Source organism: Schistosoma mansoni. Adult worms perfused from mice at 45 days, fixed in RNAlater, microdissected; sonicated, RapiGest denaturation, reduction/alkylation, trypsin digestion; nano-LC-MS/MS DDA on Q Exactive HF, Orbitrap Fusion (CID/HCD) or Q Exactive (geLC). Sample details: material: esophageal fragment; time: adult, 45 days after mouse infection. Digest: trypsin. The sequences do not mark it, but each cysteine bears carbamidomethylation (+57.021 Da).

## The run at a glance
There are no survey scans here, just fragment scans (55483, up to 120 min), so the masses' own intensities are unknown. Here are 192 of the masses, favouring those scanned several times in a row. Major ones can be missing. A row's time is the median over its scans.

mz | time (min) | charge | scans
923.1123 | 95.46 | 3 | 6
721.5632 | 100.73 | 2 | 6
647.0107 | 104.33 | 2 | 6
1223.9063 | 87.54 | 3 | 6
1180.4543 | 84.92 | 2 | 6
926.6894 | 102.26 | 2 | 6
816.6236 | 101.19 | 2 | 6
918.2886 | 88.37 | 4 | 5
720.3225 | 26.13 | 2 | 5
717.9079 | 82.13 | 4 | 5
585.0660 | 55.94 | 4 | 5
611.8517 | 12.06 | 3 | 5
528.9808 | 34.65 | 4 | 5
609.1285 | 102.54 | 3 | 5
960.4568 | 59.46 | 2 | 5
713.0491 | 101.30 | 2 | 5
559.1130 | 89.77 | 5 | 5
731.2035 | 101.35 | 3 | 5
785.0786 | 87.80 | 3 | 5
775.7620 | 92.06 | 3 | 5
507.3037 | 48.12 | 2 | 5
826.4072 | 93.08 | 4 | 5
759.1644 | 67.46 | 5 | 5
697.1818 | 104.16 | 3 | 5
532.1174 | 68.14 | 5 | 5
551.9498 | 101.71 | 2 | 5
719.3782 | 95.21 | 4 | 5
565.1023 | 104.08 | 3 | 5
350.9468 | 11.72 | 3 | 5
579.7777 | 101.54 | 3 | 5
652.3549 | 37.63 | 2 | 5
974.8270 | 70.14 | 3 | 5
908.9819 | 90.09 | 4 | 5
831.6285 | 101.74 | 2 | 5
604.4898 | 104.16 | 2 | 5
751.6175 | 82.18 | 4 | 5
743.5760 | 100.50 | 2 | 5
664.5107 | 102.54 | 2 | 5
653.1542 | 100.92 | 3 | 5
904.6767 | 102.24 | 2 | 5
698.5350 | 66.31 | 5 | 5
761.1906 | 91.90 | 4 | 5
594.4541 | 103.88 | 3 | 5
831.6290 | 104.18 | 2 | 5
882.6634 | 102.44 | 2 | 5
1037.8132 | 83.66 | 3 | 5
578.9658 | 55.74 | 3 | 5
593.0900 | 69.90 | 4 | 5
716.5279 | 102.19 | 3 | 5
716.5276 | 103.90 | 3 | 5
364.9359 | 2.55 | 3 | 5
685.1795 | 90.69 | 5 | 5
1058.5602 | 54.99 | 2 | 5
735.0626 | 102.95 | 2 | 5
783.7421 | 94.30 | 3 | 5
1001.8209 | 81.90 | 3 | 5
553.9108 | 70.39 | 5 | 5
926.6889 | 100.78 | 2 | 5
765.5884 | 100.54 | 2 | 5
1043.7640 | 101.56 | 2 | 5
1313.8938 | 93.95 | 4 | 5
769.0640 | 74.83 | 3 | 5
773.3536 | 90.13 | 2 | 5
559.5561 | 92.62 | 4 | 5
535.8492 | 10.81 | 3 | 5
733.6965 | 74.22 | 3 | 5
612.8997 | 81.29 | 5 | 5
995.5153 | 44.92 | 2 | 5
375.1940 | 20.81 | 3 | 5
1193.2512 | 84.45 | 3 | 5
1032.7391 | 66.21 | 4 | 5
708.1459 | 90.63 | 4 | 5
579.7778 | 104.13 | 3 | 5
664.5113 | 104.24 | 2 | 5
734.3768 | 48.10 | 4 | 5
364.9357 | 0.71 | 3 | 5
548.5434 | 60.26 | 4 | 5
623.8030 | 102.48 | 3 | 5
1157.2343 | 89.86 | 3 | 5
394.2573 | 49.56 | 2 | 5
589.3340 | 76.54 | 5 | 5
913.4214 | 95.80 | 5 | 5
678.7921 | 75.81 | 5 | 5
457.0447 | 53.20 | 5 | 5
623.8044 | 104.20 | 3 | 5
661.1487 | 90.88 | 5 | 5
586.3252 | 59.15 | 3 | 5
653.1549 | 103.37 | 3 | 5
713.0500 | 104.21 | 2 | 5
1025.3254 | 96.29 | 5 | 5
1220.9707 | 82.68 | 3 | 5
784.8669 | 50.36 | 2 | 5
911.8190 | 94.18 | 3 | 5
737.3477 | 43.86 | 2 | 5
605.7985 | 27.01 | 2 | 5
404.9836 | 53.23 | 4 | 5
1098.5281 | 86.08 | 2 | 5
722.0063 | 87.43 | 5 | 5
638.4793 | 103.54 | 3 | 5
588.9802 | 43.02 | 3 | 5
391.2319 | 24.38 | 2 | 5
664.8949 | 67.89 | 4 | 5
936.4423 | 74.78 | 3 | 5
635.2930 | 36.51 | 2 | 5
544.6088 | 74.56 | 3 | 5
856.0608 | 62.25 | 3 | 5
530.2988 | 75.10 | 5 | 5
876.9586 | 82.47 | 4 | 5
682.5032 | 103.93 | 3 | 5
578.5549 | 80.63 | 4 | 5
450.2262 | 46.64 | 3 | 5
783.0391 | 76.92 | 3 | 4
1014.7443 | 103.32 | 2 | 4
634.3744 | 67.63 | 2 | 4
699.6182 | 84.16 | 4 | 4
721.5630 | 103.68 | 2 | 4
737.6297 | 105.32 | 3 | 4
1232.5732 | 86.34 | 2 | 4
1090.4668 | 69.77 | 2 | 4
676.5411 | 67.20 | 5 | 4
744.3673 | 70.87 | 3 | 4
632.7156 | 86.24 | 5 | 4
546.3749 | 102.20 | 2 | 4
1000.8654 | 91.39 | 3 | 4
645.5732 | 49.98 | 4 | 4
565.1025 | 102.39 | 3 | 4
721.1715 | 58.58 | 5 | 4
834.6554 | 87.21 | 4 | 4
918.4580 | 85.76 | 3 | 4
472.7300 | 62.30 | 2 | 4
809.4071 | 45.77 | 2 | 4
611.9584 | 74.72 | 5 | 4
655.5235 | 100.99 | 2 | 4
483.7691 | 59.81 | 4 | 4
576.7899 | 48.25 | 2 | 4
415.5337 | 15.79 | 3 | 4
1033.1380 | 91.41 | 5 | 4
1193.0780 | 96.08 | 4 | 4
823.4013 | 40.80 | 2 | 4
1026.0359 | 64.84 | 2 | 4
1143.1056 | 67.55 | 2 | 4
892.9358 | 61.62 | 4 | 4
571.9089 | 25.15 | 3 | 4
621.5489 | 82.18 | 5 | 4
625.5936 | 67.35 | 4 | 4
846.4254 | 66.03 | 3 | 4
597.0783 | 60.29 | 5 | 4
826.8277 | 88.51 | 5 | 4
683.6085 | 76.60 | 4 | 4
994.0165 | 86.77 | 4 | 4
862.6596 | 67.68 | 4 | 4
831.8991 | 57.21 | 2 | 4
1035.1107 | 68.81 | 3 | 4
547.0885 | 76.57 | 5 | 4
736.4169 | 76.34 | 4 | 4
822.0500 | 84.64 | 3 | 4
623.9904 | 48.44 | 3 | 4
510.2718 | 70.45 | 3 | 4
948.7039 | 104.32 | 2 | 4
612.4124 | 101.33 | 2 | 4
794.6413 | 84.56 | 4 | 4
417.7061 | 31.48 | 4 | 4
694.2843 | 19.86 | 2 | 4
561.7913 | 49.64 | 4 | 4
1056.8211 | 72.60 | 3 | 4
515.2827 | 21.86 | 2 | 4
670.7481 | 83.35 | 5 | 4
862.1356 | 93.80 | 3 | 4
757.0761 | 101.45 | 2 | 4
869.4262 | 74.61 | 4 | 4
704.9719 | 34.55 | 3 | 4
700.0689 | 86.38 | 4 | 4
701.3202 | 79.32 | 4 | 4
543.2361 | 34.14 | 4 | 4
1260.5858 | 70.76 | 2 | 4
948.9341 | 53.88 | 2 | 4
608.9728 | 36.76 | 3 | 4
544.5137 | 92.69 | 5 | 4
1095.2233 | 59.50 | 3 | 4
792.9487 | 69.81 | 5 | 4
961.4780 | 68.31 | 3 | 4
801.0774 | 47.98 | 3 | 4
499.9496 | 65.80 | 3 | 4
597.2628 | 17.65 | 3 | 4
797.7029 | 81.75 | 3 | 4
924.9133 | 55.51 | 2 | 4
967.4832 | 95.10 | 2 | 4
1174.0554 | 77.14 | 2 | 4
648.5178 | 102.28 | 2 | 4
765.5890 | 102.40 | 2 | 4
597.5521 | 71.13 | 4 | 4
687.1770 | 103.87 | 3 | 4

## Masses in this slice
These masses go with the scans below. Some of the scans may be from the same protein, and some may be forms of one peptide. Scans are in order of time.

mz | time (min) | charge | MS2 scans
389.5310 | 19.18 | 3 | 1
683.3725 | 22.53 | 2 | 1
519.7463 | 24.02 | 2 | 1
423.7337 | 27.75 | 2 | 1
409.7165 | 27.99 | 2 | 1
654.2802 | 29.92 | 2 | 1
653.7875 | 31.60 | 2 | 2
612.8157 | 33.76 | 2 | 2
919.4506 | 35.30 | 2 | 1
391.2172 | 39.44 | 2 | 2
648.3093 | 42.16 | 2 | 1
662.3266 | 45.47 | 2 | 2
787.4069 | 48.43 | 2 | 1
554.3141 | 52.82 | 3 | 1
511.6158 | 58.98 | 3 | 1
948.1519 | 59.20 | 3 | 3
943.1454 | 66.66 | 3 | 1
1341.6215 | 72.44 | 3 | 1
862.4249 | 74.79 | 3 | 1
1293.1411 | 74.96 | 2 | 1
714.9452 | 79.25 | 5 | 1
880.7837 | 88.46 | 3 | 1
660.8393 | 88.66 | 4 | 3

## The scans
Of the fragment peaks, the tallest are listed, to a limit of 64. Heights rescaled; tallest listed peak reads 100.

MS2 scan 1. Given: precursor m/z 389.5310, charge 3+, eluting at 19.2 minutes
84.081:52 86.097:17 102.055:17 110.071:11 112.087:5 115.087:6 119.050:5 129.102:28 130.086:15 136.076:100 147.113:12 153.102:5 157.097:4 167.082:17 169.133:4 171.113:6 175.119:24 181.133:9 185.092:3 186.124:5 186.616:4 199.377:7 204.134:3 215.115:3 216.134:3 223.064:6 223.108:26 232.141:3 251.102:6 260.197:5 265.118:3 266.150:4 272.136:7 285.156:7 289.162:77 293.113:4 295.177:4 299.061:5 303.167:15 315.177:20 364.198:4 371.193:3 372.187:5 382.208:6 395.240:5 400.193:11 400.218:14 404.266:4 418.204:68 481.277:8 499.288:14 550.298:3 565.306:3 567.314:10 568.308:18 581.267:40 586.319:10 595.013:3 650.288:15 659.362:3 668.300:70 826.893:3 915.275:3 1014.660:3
Matched peaks:
  136.08 imm Y
  289.16 y3
  668.30 y6
  418.20 y4
  84.08 imm K-NH3
  581.27 y5
  223.11 int SY-CO
  175.12 y1
  568.31 b6-H2O
  167.08 int SP-H2O
  102.06 imm E
  303.17 b3
  650.29 y6-H2O
  400.22 b4
  499.29 b5
  400.19 y4-H2O
  586.32 b6
  481.28 b5-H2O
  285.16 b3-H2O
  272.14 y3-NH3
  251.10 int SY
  382.21 b4-H2O
  112.09 imm R-NH3
  157.10 int SP-CO
  293.11 int YE
  265.12 int YE-CO
  232.14 y2
  185.09 int SP
  215.12 y2-NH3
  216.13 b2
  371.19 int SSPV
Candidate: KSSPVSYEGGR
Match confidence: secure, 99%
Could also be: none close
Protein: Probable protein disulfide-isomerase ER-60 (P38658)

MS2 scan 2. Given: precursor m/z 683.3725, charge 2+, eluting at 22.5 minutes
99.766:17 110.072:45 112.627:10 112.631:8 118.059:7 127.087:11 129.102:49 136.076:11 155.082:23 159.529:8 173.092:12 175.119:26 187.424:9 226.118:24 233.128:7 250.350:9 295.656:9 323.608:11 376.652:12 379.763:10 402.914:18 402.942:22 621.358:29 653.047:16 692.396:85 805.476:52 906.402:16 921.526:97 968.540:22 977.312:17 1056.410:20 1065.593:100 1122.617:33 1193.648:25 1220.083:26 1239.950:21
Matched peaks:
  1065.59 y10
  692.40 y7
  805.48 y8
  129.10 y1-H2O
  1122.62 y11
  621.36 y6
  1193.65 y12
  226.12 b3-H2O
  155.08 b2-H2O
  968.54 y9
  173.09 b2
  136.08 imm Y
Candidate: ATAGPYIASGTTKK
Match confidence: secure, 99%
Could also be: none close
Protein: Proteasome subunit beta (A0A5K4F079)

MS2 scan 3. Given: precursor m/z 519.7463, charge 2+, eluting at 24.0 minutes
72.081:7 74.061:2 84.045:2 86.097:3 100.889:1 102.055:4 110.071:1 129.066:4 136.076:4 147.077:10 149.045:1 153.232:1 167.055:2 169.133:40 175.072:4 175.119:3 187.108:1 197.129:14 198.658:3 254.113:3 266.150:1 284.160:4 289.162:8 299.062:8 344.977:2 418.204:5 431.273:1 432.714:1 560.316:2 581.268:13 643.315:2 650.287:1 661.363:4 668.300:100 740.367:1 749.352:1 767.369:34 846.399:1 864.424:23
Compared with scan 1, the neutral mass is about 128.09 Da lighter. Shared peaks include that scan's y1, y3, y4, y5 and y6. Shifted by that mass: scan 1's b3 to 175.07 (b2 here).
Matched peaks:
  668.30 y6
  169.13 int PV-CO
  767.37 y7
  864.42 y8
  197.13 int PV
  581.27 y5
  147.08 a2
  289.16 y3
  72.08 imm V
  418.20 y4
  284.16 int SPV
  102.06 imm E
  175.07 b2
  136.08 imm Y
  175.12 y1
  254.11 b3-H2O
  84.05 imm E-H2O
  187.11 int VS
  749.35 y7-H2O
  650.29 y6-H2O
  266.15 int SPV-H2O
  432.71 y8++
Candidate: SSPVSYEGGR
Match confidence: secure, 99%
Could also be: none close
Protein: Probable protein disulfide-isomerase ER-60 (P38658)

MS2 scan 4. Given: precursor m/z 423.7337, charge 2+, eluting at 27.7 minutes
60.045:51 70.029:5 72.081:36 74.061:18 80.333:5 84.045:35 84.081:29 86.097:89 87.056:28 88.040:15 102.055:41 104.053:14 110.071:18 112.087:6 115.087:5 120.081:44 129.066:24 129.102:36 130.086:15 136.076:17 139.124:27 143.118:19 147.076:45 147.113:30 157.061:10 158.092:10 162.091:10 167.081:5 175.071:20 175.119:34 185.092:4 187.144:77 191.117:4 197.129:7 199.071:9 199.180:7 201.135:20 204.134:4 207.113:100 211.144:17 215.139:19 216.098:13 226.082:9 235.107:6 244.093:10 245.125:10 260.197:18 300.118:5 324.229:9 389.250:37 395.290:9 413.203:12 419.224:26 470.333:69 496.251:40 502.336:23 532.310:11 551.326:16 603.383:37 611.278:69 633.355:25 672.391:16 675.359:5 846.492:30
Matched peaks:
  86.10 imm L/I
  470.33 y4
  60.05 a1
  147.08 a2
  129.10 y1-H2O
  147.11 y1
  84.08 imm K-NH3
  175.07 b2
  260.20 y2
  672.39 y6
  130.09 y1-NH3
  88.04 imm D
  413.20 int SDPL
  157.06 b2-H2O
  244.09 b3-H2O
  324.23 int PLI
  300.12 int SDP
Candidate: SSSDPLIK
Match confidence: probable, 95%
Could also be: none close
Protein: Probable protein disulfide-isomerase ER-60 (P38658)

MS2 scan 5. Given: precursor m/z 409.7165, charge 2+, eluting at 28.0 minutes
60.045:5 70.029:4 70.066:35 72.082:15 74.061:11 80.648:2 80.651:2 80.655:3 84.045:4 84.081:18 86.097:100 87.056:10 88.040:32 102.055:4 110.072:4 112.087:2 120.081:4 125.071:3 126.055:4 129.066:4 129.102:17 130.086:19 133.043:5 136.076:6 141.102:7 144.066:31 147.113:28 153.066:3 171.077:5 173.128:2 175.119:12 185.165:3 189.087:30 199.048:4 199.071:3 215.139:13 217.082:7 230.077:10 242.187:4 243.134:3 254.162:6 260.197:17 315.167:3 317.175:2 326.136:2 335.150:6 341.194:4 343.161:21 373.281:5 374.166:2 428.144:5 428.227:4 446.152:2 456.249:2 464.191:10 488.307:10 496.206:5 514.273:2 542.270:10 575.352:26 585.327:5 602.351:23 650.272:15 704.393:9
Matched peaks:
  86.10 imm L/I
  88.04 a1
  189.09 a2
  147.11 y1
  602.35 y5
  343.16 int NDI
  130.09 y1-NH3
  84.08 imm K-NH3
  129.10 y1-H2O
  260.20 y2
  74.06 imm T
  230.08 int ND
  488.31 y4
  87.06 imm N
  217.08 b2
  428.14 b4-H2O
  585.33 y5-NH3
  373.28 y3
  242.19 y2-H2O
  199.07 b2-H2O
  446.15 b4
  456.25 int NDII
Candidate: DTNDIIK
Match confidence: secure, 99%
Could also be: none close
Protein: Probable protein disulfide-isomerase ER-60 (P38658)

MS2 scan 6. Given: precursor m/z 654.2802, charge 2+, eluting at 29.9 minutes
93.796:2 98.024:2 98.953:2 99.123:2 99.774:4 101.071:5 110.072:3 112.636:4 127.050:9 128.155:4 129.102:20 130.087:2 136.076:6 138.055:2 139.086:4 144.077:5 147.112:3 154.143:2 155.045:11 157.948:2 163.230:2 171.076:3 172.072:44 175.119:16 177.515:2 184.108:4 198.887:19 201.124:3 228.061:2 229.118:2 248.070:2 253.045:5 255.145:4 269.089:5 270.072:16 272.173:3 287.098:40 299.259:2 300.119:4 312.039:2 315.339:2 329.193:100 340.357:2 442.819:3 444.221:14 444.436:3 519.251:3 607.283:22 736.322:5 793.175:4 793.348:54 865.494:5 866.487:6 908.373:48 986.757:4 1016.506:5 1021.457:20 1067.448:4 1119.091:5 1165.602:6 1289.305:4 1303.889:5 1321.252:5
Matched peaks:
  329.19 y3
  793.35 y7
  908.37 y8
  172.07 b2
  287.10 b3
  607.28 y5
  1021.46 y9
  270.07 b3-NH3
  175.12 y1
  444.22 y4
  155.05 b2-NH3
  136.08 imm Y
  736.32 y6
  269.09 b3-H2O
  144.08 a2
  255.15 y2-NH3
  272.17 y2
  201.12 int DL-CO
  229.12 int DL
Candidate: NGDLDGEYN[Deamidated]GPR
Match confidence: secure, 99%
Could also be: none close
Protein: Probable protein disulfide-isomerase ER-60 (P38658)

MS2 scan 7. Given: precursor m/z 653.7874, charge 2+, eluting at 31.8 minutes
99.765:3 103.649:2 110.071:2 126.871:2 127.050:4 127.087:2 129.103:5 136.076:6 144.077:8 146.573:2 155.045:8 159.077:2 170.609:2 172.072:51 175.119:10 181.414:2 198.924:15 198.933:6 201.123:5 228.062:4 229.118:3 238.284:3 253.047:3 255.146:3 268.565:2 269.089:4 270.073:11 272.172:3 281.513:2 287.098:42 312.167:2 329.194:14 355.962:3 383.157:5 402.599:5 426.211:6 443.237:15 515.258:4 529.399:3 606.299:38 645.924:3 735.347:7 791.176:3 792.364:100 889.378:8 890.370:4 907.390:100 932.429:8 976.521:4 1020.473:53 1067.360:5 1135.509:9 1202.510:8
Relative to scan 6, this peptide measures about 0.99 Da lighter. Shared peaks include scan 6's b2, b3, y1, y2 and y3. Shifted by that mass: scan 6's y4 to 443.24, y5 to 606.30, y6 to 735.35, y7 to 792.36, y8 to 907.39.
Matched peaks:
  792.36 y7
  907.39 y8
  1020.47 y9
  172.07 b2
  287.10 b3
  606.30 y5
  443.24 y4
  329.19 y3
  270.07 b3-NH3
  175.12 y1
  1135.51 y10
  155.05 b2-NH3
  144.08 a2
  889.38 y8-H2O
  735.35 y6
  426.21 y4-NH3
  136.08 imm Y
  201.12 int DL-CO
  383.16 b4-NH3
  890.37 y8-NH3
  269.09 b3-H2O
  255.15 y2-NH3
  229.12 int DL
  272.17 y2
  312.17 y3-NH3
Candidate: NGDLDGEYNGPR
Match confidence: secure, 99%
Could also be: none close
Protein: Probable protein disulfide-isomerase ER-60 (P38658)

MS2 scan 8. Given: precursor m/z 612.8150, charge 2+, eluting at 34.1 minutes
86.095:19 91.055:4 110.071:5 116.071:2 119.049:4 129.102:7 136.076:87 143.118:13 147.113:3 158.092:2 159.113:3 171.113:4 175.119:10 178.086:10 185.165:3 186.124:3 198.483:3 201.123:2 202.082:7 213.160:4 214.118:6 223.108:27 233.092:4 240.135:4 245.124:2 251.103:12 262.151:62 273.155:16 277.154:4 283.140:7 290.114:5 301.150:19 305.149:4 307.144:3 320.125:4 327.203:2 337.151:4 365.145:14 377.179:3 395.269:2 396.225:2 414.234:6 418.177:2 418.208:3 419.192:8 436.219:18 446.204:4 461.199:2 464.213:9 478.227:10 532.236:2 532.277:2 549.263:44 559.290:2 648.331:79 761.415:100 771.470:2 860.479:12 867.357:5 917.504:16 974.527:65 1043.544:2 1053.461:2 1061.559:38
Matched peaks:
  761.42 y7
  136.08 imm Y
  648.33 y6
  974.53 y10
  262.15 y2
  549.26 y5
  1061.56 y11
  223.11 a2
  301.15 int SGGV
  86.10 imm L/I
  436.22 a5
  917.50 y9
  365.15 b4
  143.12 int VA-CO
  251.10 b2
  860.48 y8
  478.23 y4
  175.12 y1
  464.21 b5
  202.08 int SGG
  214.12 int GGV
  290.11 b3-H2O
  446.20 b5-H2O
  171.11 int VA
  233.09 b2-H2O
  337.15 a4
  213.16 int VI
  377.18 y3
  185.17 int VI-CO
  158.09 y1-NH3
  461.20 y4-NH3
  1043.54 y11-H2O
  559.29 b6-H2O
  327.20 int GGVI
  245.12 y2-NH3
  532.24 y5-NH3
Candidate: YSGGVIVATDSR
Match confidence: secure, 99%
Could also be: none close
Protein: Proteasome subunit beta (A0A5K4F079)

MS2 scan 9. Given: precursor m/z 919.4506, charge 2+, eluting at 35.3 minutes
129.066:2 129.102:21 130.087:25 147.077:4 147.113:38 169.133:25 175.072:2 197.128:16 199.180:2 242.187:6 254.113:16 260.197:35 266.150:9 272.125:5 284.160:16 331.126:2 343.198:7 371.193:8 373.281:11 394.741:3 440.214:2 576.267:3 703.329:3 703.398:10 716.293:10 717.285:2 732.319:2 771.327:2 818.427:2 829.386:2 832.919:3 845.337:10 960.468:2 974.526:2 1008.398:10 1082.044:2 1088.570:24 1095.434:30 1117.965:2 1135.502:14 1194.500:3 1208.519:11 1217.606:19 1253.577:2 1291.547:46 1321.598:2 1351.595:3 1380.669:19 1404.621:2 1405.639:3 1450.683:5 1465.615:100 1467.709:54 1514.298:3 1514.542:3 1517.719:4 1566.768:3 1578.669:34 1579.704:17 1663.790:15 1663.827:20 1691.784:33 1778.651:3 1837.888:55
Relative to scan 3, this peptide measures about 799.41 Da heavier. Shared peaks include that scan's b2. Shifted by that mass: scan 3's y1 to 974.53 (y8 here), y3 to 1088.57 (y10 here), y4 to 1217.61 (y11 here), y5 to 1380.67 (y12 here), y6 to 1467.71 (y13 here).
Matched peaks:
  1465.62 b14
  1837.89 precursor
  1467.71 y13
  147.11 y1
  260.20 y2
  1691.78 b16
  169.13 int PV-CO
  130.09 y1-NH3
  1088.57 y10
  129.10 y1-H2O
  1663.83 y15
  1380.67 y12
  1217.61 y11
  284.16 int SPV
  254.11 b3-H2O
  197.13 int PV
  1663.79 a16
  1135.50 b11
  373.28 y3
  703.40 y6
  266.15 int SPV-H2O
  371.19 b4
  343.20 a4
  242.19 y2-H2O
  1450.68 y13-NH3
  272.13 b3
  147.08 a2
  1566.77 y14
  576.27 int PVSYE
  440.21 b5-H2O
  331.13 int DTN
  732.32 b7-H2O
  175.07 b2
  974.53 y8
  818.43 y7
Candidate: SSPVSYEGGRDTNDIIK
Match confidence: secure, 99%
Could also be: none close
Protein: Probable protein disulfide-isomerase ER-60 (P38658)

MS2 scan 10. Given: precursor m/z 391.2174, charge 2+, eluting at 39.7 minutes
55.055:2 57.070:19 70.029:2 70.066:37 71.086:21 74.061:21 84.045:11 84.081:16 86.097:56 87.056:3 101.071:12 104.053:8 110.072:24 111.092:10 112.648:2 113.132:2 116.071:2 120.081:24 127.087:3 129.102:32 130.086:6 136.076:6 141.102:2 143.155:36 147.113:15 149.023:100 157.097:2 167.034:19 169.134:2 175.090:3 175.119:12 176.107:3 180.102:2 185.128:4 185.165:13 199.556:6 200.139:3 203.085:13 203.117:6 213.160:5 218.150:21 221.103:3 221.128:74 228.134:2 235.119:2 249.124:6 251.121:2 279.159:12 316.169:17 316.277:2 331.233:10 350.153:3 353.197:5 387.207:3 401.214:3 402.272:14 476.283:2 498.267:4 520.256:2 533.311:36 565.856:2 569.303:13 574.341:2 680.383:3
Matched peaks:
  221.13 a2
  86.10 imm L/I
  533.31 y5
  129.10 y1-H2O
  120.08 imm F
  74.06 a1
  218.15 y2
  316.17 int MAL
  84.08 imm K-NH3
  147.11 y1
  402.27 y4
  331.23 y3
  104.05 imm M
  249.12 b2
  130.09 y1-NH3
  387.21 int MALA
  680.38 y6
  350.15 int FMA
  200.14 y2-H2O
Candidate: TFMALAK
Match confidence: secure, 99%
Could also be: none close
Protein: Probable protein disulfide-isomerase ER-60 (P38658)

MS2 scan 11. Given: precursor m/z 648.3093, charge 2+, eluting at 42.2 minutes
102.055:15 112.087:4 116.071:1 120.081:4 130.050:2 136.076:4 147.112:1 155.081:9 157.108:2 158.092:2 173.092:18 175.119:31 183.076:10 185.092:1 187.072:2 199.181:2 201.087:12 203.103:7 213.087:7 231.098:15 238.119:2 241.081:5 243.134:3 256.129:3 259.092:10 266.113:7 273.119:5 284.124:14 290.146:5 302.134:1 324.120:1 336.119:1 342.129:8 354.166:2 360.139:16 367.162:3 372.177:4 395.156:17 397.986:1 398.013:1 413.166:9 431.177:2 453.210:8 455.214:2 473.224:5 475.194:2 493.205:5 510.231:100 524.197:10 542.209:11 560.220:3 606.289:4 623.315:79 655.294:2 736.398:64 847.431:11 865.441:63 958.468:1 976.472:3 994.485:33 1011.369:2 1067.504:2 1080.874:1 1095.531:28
Matched peaks:
  510.23 y4
  623.32 y5
  736.40 y6
  865.44 y7
  994.49 y8
  175.12 y1
  1095.53 y9
  173.09 a2
  360.14 int TEE
  231.10 int TE
  102.06 a1
  284.12 b3-H2O
  201.09 b2
  542.21 b5-H2O
  847.43 y7-H2O
  183.08 b2-H2O
  259.09 int EE
  413.17 b4-H2O
  453.21 y3
  342.13 int TEE-H2O
  213.09 int TE-H2O
  203.10 int TE-CO
  273.12 y2-NH3
  241.08 int EE-H2O
  290.15 y2
  493.21 y4-NH3
  473.22 int TEEL
  372.18 int EEL
  606.29 y5-NH3
  136.08 imm Y
  112.09 imm R-NH3
  976.47 y8-H2O
  243.13 int EL
  560.22 b5
  158.09 y1-NH3
  354.17 int EEL-H2O
  655.29 b6-H2O
  157.11 y1-H2O
  431.18 b4
  302.13 b3
  336.12 int GYD
Candidate: EATEELIGYDR
Match confidence: secure, 99%
Could also be: none close
Protein: Probable protein disulfide-isomerase ER-60 (P38658)

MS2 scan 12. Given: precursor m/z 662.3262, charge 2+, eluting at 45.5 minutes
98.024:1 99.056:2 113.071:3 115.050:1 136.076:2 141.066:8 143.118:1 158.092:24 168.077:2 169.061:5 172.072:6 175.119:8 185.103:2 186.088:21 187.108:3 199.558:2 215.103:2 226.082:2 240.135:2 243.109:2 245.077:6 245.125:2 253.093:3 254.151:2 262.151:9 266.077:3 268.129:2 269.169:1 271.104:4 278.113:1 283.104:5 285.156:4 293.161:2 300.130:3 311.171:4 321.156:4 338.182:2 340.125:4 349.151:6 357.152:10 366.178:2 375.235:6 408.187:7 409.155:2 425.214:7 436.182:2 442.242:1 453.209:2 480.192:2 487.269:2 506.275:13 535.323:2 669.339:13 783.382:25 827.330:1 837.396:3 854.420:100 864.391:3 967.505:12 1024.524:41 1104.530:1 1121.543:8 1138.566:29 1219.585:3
Matched peaks:
  854.42 y7
  1024.52 y9
  1138.57 y10
  783.38 y6
  158.09 a2
  186.09 b2
  669.34 y5
  506.28 y4
  967.51 y8
  357.15 b4
  262.15 y2
  175.12 y1
  1121.54 y10-NH3
  375.24 y3
  349.15 int ANY
  172.07 int NG
  283.10 b3-NH3
  169.06 b2-NH3
  285.16 int NGI
  340.13 b4-NH3
  300.13 b3
  837.40 y7-NH3
  243.11 int ANG
  136.08 imm Y
  453.21 b5-NH3
  168.08 b2-H2O
  245.13 y2-NH3
  480.19 int ANYM
  409.16 int NYM
  278.11 int NY
Candidate: NANGIANYMISR
Match confidence: secure, 99%
Could also be: none close
Protein: Probable protein disulfide-isomerase ER-60 (P38658)

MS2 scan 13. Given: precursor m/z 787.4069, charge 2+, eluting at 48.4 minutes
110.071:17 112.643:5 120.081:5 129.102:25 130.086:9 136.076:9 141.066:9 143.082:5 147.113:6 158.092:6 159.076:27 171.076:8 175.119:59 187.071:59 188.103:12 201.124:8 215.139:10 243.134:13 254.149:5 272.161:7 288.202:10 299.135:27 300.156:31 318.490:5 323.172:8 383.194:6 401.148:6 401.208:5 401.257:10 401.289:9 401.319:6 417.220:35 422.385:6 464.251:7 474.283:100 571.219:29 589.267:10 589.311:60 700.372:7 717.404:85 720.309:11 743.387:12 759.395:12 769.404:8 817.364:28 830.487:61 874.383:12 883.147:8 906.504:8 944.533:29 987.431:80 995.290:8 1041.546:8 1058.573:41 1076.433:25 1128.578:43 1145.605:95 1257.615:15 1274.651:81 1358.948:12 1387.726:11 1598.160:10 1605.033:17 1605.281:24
Matched peaks:
  474.28 y3
  1145.61 y9
  717.40 y5
  1274.65 y10
  830.49 y6
  589.31 y4
  187.07 b2
  175.12 y1
  1128.58 y9-NH3
  1058.57 y8
  300.16 b3
  944.53 y7
  159.08 a2
  1257.62 y10-NH3
  243.13 int EL
  1387.73 y11
  215.14 int EL-CO
  288.20 y2
  1041.55 y8-NH3
  464.25 y7-NH3++
  700.37 y5-NH3
  272.16 a3
  158.09 y1-NH3
Candidate: GELESNNIKDWIR
Match confidence: probable, 90%
Could also be: none close
Protein: Probable protein disulfide-isomerase ER-60 (P38658)

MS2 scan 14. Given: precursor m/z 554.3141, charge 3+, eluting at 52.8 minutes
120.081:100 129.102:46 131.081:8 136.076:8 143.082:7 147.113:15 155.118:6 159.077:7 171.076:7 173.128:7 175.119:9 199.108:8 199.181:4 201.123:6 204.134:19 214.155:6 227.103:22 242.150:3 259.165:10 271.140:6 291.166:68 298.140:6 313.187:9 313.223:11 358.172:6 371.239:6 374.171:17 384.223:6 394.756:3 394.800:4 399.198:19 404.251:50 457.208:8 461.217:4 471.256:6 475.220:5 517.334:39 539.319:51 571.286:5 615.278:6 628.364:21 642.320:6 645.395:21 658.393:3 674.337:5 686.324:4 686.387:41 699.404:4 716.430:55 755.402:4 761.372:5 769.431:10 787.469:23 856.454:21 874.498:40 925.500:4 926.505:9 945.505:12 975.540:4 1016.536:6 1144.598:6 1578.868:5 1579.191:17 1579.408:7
Matched peaks:
  120.08 imm F
  291.17 y3
  716.43 y7
  539.32 b5
  404.25 y4
  129.10 y1-H2O
  686.39 b6
  874.50 y9
  517.33 y5
  787.47 y8
  227.10 int PE
  628.36 y6-NH3
  856.45 b8-H2O
  645.40 y6
  204.13 y2
  374.17 int PEF
  147.11 y1
  945.51 b9
  313.22 b3
  769.43 b7-H2O
  313.19 int AQI
  199.11 int PE-CO
  131.08 int SA-CO
  159.08 int SA
  173.13 int IS-CO
  143.08 int AA
  1144.60 b11
  201.12 int IS
  1016.54 b10
  271.14 int AAQ
  384.22 int AAQI
  298.14 int APE
  358.17 int SAAQ
  214.16 int QI-CO
  475.22 int PEFT
  975.54 y10
  699.40 y7-NH3
  658.39 a6
  242.15 int QI
Candidate: KLAPEFTSAAQIISGK
Match confidence: secure, 99%
Could also be: none close
Protein: Probable protein disulfide-isomerase ER-60 (P38658)

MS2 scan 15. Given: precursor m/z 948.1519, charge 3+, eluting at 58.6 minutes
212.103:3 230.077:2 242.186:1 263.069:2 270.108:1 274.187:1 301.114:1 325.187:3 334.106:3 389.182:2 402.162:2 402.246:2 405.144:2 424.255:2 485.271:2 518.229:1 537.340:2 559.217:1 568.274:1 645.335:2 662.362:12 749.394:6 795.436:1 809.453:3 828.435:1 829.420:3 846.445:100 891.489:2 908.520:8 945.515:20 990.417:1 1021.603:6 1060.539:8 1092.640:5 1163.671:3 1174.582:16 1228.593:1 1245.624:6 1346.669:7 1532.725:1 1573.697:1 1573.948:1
Matched peaks:
  846.45 y7
  945.52 y8
  1174.58 y10
  662.36 y5
  908.52 b8
  1060.54 y9
  1346.67 y12
  1245.62 y11
  1021.60 b9
  749.39 y6
  1092.64 b10
  1163.67 b11
  809.45 b7
  334.11 int AM[Oxidation]D
  325.19 int PNL
  829.42 y7-NH3
  212.10 int PN
  485.27 b4
  424.26 int PNLV
  405.14 int AAM[Oxidation]D
  263.07 int M[Oxidation]D
  645.34 y5-NH3
  402.16 int TAND
  402.25 y3
  537.34 int PNLVL
  891.49 b8-NH3
  389.18 int PYQ
  230.08 int ND
  1532.73 y14
  828.44 y7-H2O
  274.19 y2
  1228.59 y11-NH3
  242.19 b2
  301.11 int AND
Candidate: LKNEPNLVLAAM[Oxidation]DATANDVPSPYQVR
Match confidence: secure, 99%
Could also be: none close
Protein: a variant or close relative of Probable protein disulfide-isomerase ER-60 (P38658)

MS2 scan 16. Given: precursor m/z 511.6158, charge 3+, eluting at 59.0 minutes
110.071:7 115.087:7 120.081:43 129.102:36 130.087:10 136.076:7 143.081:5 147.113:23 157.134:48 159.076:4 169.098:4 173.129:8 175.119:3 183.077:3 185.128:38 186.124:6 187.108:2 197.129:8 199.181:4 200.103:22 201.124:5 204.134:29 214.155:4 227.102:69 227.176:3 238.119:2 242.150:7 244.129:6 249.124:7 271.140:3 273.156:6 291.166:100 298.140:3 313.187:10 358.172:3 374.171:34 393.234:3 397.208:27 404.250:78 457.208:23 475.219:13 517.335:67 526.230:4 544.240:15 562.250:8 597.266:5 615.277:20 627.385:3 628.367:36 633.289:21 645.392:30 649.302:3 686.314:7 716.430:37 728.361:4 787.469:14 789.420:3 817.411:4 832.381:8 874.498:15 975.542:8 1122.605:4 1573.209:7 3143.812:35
Relative to scan 14, this peptide measures about 128.09 Da lighter. The peaks in common include scan 14's y3, y4, y5, y6, y7, y8, y9 and y10. Moved by the same mass: scan 14's b3 to 185.13 (b2 here), b9 to 817.41 (b8 here).
Matched peaks:
  291.17 y3
  404.25 y4
  227.10 int PE
  517.34 y5
  157.13 a2
  120.08 imm F
  185.13 b2
  716.43 y7
  129.10 y1-H2O
  628.37 y6-NH3
  374.17 int PEF
  645.39 y6
  204.13 y2
  147.11 y1
  200.10 int AQ
  633.29 int PEFTSA
  874.50 y9
  787.47 y8
  475.22 int PEFT
  130.09 y1-NH3
  313.19 int AQI
  975.54 y10
  562.25 int PEFTS
  173.13 int IS-CO
  249.12 int FT
  242.15 int QI
  115.09 int AA-CO
  273.16 y3-H2O
  186.12 y2-H2O
  143.08 int AA
  201.12 int IS
  817.41 b8
  169.10 int AP
  214.16 int QI-CO
  728.36 b7-H2O
  1122.61 y11
  199.18 int II-CO
  159.08 int SA
  358.17 int SAAQ
  298.14 int APE
  271.14 int AAQ
  227.18 int II
  627.39 y6-H2O
  187.11 y2-NH3
Candidate: LAPEFTSAAQIISGK
Match confidence: secure, 99%
Could also be: none close
Protein: Probable protein disulfide-isomerase ER-60 (P38658)

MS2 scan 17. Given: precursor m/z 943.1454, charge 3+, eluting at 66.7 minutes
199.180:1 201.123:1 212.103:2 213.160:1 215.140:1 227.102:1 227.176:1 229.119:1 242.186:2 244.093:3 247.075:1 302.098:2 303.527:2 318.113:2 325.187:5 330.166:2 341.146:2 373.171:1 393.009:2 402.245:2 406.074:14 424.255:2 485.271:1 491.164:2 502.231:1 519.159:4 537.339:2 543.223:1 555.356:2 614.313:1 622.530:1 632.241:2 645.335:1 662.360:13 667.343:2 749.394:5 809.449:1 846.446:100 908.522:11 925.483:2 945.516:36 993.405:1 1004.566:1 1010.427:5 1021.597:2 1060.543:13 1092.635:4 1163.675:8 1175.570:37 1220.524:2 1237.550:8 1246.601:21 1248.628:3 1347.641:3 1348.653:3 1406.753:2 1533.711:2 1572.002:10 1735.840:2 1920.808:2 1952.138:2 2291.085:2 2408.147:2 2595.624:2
Relative to scan 15, the neutral mass is about 15.02 Da lighter. Recurring here: that scan's b10, b11, y3, y5, y6, y7, y8 and y9.
Matched peaks:
  846.45 y7
  1175.57 y10
  945.52 y8
  1246.60 y11
  1060.54 y9
  662.36 y5
  908.52 b8
  1163.68 b11
  325.19 int PNL
  749.39 y6
  1092.64 b10
  1348.65 y25-H2O++
  244.09 int NE
  1347.64 y12
  2408.15 b23-H2O
  424.26 int PNLV
  1533.71 y14
  318.11 int AMD
  341.15 int NEP
  212.10 int PN
  302.10 int AN[Deamidated]D
  1021.60 b9
  537.34 int PNLVL
  242.19 b2
  402.25 y3
  1004.57 b9-NH3
  485.27 b4
  809.45 b7
  227.10 int EP
  247.08 int MD
  213.16 int LV
  645.34 y5-NH3
Candidate: LKNEPNLVLAAMDATAN[Deamidated]DVPSPYQVR
Match confidence: secure, 99%
Could also be: none close
Protein: a variant or close relative of Probable protein disulfide-isomerase ER-60 (P38658)

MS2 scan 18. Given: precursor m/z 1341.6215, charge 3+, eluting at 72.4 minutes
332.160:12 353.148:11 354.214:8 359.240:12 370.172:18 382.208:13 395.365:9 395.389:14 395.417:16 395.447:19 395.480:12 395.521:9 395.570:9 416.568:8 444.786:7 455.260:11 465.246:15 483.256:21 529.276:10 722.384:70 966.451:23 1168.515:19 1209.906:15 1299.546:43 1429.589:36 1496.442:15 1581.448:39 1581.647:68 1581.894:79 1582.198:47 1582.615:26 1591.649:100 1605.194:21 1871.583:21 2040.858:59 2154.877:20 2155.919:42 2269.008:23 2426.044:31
Matched peaks:
  1591.65 y13
  722.38 y6
  2040.86 y17
  1299.55 y11
  2155.92 y18
  2269.01 y19
  966.45 y8
  483.26 b5
  1168.52 y10
  370.17 b4
  465.25 b5-H2O
  382.21 int PGNL
  359.24 y3
  332.16 int PYA
  455.26 a5
  353.15 b4-NH3
  529.28 int PGNLF
Candidate: TPGNLFSVGSGSPYAYGVLDTGYKYEMSDEDAYELAR
Match confidence: probable, 90%
Could also be: none close
Protein: Proteasome subunit beta (A0A5K4F079)

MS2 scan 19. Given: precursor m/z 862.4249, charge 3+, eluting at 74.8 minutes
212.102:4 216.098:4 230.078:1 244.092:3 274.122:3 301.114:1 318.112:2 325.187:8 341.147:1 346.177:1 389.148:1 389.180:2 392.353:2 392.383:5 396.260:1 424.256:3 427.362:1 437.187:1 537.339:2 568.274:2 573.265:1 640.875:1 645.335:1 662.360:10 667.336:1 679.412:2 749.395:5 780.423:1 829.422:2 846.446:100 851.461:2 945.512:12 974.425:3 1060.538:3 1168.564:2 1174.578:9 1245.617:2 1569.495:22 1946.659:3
Against scan 17, this peptide measures about 242.16 Da lighter. Recurring here: scan 17's y5, y6, y7, y8 and y9.
Matched peaks:
  846.45 y7
  945.51 y8
  662.36 y5
  1174.58 y10
  325.19 int PNL
  749.40 y6
  212.10 int PN
  216.10 a2
  274.12 int AAM
  424.26 int PNLV
  1060.54 y9
  244.09 b2
  1245.62 y11
  829.42 y7-NH3
  568.27 b5
  851.46 b8
  1168.56 b11
  389.18 int PYQ
  537.34 int PNLVL
  318.11 int AMD
  667.34 b6
  389.15 int AAMD
  645.34 y5-NH3
  780.42 b7
  301.11 int AND
  573.27 int PSPYQ
  230.08 int ND
  341.15 b3
Candidate: NEPNLVLAAMDATANDVPSPYQVR
Match confidence: secure, 99%
Could also be: none close
Protein: Probable protein disulfide-isomerase ER-60 (P38658)

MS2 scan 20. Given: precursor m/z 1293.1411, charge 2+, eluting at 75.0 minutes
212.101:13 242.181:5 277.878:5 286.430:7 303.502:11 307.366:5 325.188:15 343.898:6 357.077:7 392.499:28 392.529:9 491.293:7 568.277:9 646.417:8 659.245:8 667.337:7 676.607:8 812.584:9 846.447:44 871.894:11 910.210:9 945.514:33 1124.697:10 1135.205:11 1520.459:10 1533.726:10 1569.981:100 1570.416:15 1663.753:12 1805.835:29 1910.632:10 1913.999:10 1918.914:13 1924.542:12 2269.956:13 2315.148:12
Same neutral mass as scan 19, in a different charge state and at about the same time. Shared peaks include scan 19's b5, b6, y7 and y8.
Matched peaks:
  846.45 y7
  945.51 y8
  1805.84 y17
  325.19 int PNL
  1918.91 y18
  1663.75 y15
  568.28 b5
  667.34 b6
Candidate: NEPNLVLAAMDATANDVPSPYQVR
Match confidence: probable, 90%
Could also be: none close
Protein: Probable protein disulfide-isomerase ER-60 (P38658)

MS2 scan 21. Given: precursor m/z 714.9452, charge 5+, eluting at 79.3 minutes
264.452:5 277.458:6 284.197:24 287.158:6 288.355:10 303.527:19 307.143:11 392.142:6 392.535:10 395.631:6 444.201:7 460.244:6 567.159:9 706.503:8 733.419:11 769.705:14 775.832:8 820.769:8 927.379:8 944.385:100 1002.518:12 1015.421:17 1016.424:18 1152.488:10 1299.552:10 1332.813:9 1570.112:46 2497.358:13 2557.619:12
Matched peaks:
  944.39 y7
  284.20 b3
  1016.42 y8 isotope
  1015.42 y8
  307.14 y2
  1299.55 y10
  1152.49 y9
  444.20 y3
  392.14 int FDE
Candidate: LVALNFDEIVNNEEKDVMVVFHAPWCGHCK
Match confidence: uncertain, 60%
Could also be: none close
Protein: a variant or close relative of Probable protein disulfide-isomerase ER-60 (P38658), if the peptide is right

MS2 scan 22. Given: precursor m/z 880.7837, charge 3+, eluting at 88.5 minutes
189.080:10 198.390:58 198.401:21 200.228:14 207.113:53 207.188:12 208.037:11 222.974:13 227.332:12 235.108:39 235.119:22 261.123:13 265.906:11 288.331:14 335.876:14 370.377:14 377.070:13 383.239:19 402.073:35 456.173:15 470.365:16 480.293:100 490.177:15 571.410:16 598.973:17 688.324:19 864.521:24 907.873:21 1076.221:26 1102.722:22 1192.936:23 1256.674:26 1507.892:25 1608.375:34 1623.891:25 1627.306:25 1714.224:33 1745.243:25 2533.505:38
Matched peaks:
  480.29 y4
  207.11 a2
  235.11 b2
  864.52 y8
  383.24 y3
Candidate: FSLDAFSDFLNKFEDGLLTPHVK
Match confidence: uncertain, 60%
Could also be: none close
Protein: Probable protein disulfide-isomerase ER-60 (P38658), if the peptide is right

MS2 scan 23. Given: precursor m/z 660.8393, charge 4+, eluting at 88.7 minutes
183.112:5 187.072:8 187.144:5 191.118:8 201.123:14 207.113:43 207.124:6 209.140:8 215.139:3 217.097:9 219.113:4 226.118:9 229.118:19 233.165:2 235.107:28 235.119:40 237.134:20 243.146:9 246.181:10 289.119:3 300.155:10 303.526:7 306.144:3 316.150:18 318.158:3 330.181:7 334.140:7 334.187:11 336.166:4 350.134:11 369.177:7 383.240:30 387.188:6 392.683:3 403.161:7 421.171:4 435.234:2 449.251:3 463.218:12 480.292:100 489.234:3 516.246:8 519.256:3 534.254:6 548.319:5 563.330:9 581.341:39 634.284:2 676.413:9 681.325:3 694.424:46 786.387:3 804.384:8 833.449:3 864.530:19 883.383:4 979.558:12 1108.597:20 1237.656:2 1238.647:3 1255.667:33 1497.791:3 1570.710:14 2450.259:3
Matched peaks:
  480.29 y4
  694.42 y6
  207.11 a2
  235.12 int PH
  581.34 y5
  1255.67 y11
  383.24 y3
  235.11 b2
  1108.60 y10
  237.13 int HV
  864.53 y8
  229.12 int LD
  316.15 int SLD
  201.12 int SL
  979.56 y9
  463.22 b4
  350.13 int FSD
  334.19 int PHV
  300.16 int LDA
  246.18 y2
  243.15 int NK
  676.41 y6-H2O
  563.33 y5-H2O
  217.10 b2-H2O
  516.25 b5-H2O
  191.12 int AF-CO
  187.07 int DA
  209.14 int HV-CO
  334.14 int DAF
  330.18 b3-H2O
  207.12 int PH-CO
  534.25 b5
  387.19 int SLDA
  183.11 int SL-H2O
  187.14 int LT-CO
  421.17 int DAFS
  219.11 int AF
  336.17 int TPH
  883.38 b8
  1238.65 y11-NH3
  449.25 int LTPH
  681.33 b6
  306.14 int AFS
  215.14 int LT
  318.16 int TPH-H2O
  519.26 int NKFE
  1237.66 y11-H2O
  435.23 int TPHV
Candidate: FSLDAFSDFLNKFEDGLLTPHVK
Match confidence: secure, 99%
Could also be: none close
Protein: Probable protein disulfide-isomerase ER-60 (P38658)

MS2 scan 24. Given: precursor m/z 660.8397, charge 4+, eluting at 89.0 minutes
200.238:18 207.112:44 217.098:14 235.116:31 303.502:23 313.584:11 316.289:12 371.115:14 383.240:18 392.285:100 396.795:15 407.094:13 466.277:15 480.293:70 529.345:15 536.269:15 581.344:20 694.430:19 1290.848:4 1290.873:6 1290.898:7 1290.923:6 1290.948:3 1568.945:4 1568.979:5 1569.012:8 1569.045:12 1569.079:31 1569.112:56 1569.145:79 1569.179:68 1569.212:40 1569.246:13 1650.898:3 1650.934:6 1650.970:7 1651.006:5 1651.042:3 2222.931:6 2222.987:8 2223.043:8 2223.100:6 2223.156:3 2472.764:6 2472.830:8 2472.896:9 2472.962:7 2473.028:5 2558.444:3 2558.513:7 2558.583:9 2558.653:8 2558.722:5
Same precursor as scan 23 and at about the same time. Shared peaks include scan 23's y3, y4, y5 and y6.
Matched peaks:
  480.29 y4
  207.11 a2
  581.34 y5
  694.43 y6
  383.24 y3
  217.10 b2-H2O
Candidate: FSLDAFSDFLNKFEDGLLTPHVK
Match confidence: uncertain, 60%
Could also be: none close
Protein: Probable protein disulfide-isomerase ER-60 (P38658), if the peptide is right

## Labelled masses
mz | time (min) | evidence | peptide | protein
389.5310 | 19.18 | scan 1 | KSSPVSYEGGR | Probable protein disulfide-isomerase ER-60 (P38658)
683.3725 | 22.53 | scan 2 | ATAGPYIASGTTKK | Proteasome subunit beta (A0A5K4F079)
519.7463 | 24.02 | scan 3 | SSPVSYEGGR | Probable protein disulfide-isomerase ER-60 (P38658)
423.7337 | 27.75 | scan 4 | SSSDPLIK | Probable protein disulfide-isomerase ER-60 (P38658)
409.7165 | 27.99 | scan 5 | DTNDIIK | Probable protein disulfide-isomerase ER-60 (P38658)
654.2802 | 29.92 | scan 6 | NGDLDGEYN[Deamidated]GPR | Probable protein disulfide-isomerase ER-60 (P38658)
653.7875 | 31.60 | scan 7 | NGDLDGEYNGPR | Probable protein disulfide-isomerase ER-60 (P38658)
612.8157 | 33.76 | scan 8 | YSGGVIVATDSR | Proteasome subunit beta (A0A5K4F079)
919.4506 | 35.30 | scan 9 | SSPVSYEGGRDTNDIIK | Probable protein disulfide-isomerase ER-60 (P38658)
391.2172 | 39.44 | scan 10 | TFMALAK | Probable protein disulfide-isomerase ER-60 (P38658)
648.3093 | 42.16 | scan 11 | EATEELIGYDR | Probable protein disulfide-isomerase ER-60 (P38658)
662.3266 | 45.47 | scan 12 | NANGIANYMISR | Probable protein disulfide-isomerase ER-60 (P38658)
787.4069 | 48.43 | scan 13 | GELESNNIKDWIR | Probable protein disulfide-isomerase ER-60 (P38658)
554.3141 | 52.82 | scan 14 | KLAPEFTSAAQIISGK | Probable protein disulfide-isomerase ER-60 (P38658)
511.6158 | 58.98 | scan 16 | LAPEFTSAAQIISGK | Probable protein disulfide-isomerase ER-60 (P38658)
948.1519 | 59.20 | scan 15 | LKNEPNLVLAAM[Oxidation]DATANDVPSPYQVR | a variant or close relative of Probable protein disulfide-isomerase ER-60 (P38658)
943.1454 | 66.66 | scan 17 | LKNEPNLVLAAMDATAN[Deamidated]DVPSPYQVR | a variant or close relative of Probable protein disulfide-isomerase ER-60 (P38658)
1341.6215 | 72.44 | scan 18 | TPGNLFSVGSGSPYAYGVLDTGYKYEMSDEDAYELAR | Proteasome subunit beta (A0A5K4F079)
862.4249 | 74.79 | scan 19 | NEPNLVLAAMDATANDVPSPYQVR | Probable protein disulfide-isomerase ER-60 (P38658)
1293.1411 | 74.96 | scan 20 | NEPNLVLAAMDATANDVPSPYQVR | Probable protein disulfide-isomerase ER-60 (P38658)
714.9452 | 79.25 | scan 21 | LVALNFDEIVNNEEKDVMVVFHAPWCGHCK (uncertain) | a variant or close relative of Probable protein disulfide-isomerase ER-60 (P38658), if the peptide is right
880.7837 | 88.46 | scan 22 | FSLDAFSDFLNKFEDGLLTPHVK (uncertain) | Probable protein disulfide-isomerase ER-60 (P38658), if the peptide is right
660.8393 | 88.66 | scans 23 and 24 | FSLDAFSDFLNKFEDGLLTPHVK | Probable protein disulfide-isomerase ER-60 (P38658)

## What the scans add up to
- Scans 1, 3, 4, 5, 6, 7, 9, 10, 11, 12, 13, 14, 15, 16, 17, 19, 20 and 23: 15 peptides of Probable protein disulfide-isomerase ER-60 (P38658) or of its close relatives. Scans 21, 22 and 24 may belong here too.
- Scans 2, 8 and 18: 3 peptides of Proteasome subunit beta (A0A5K4F079). These scans cover residues 70-95 and 183-219 of its 264 residues.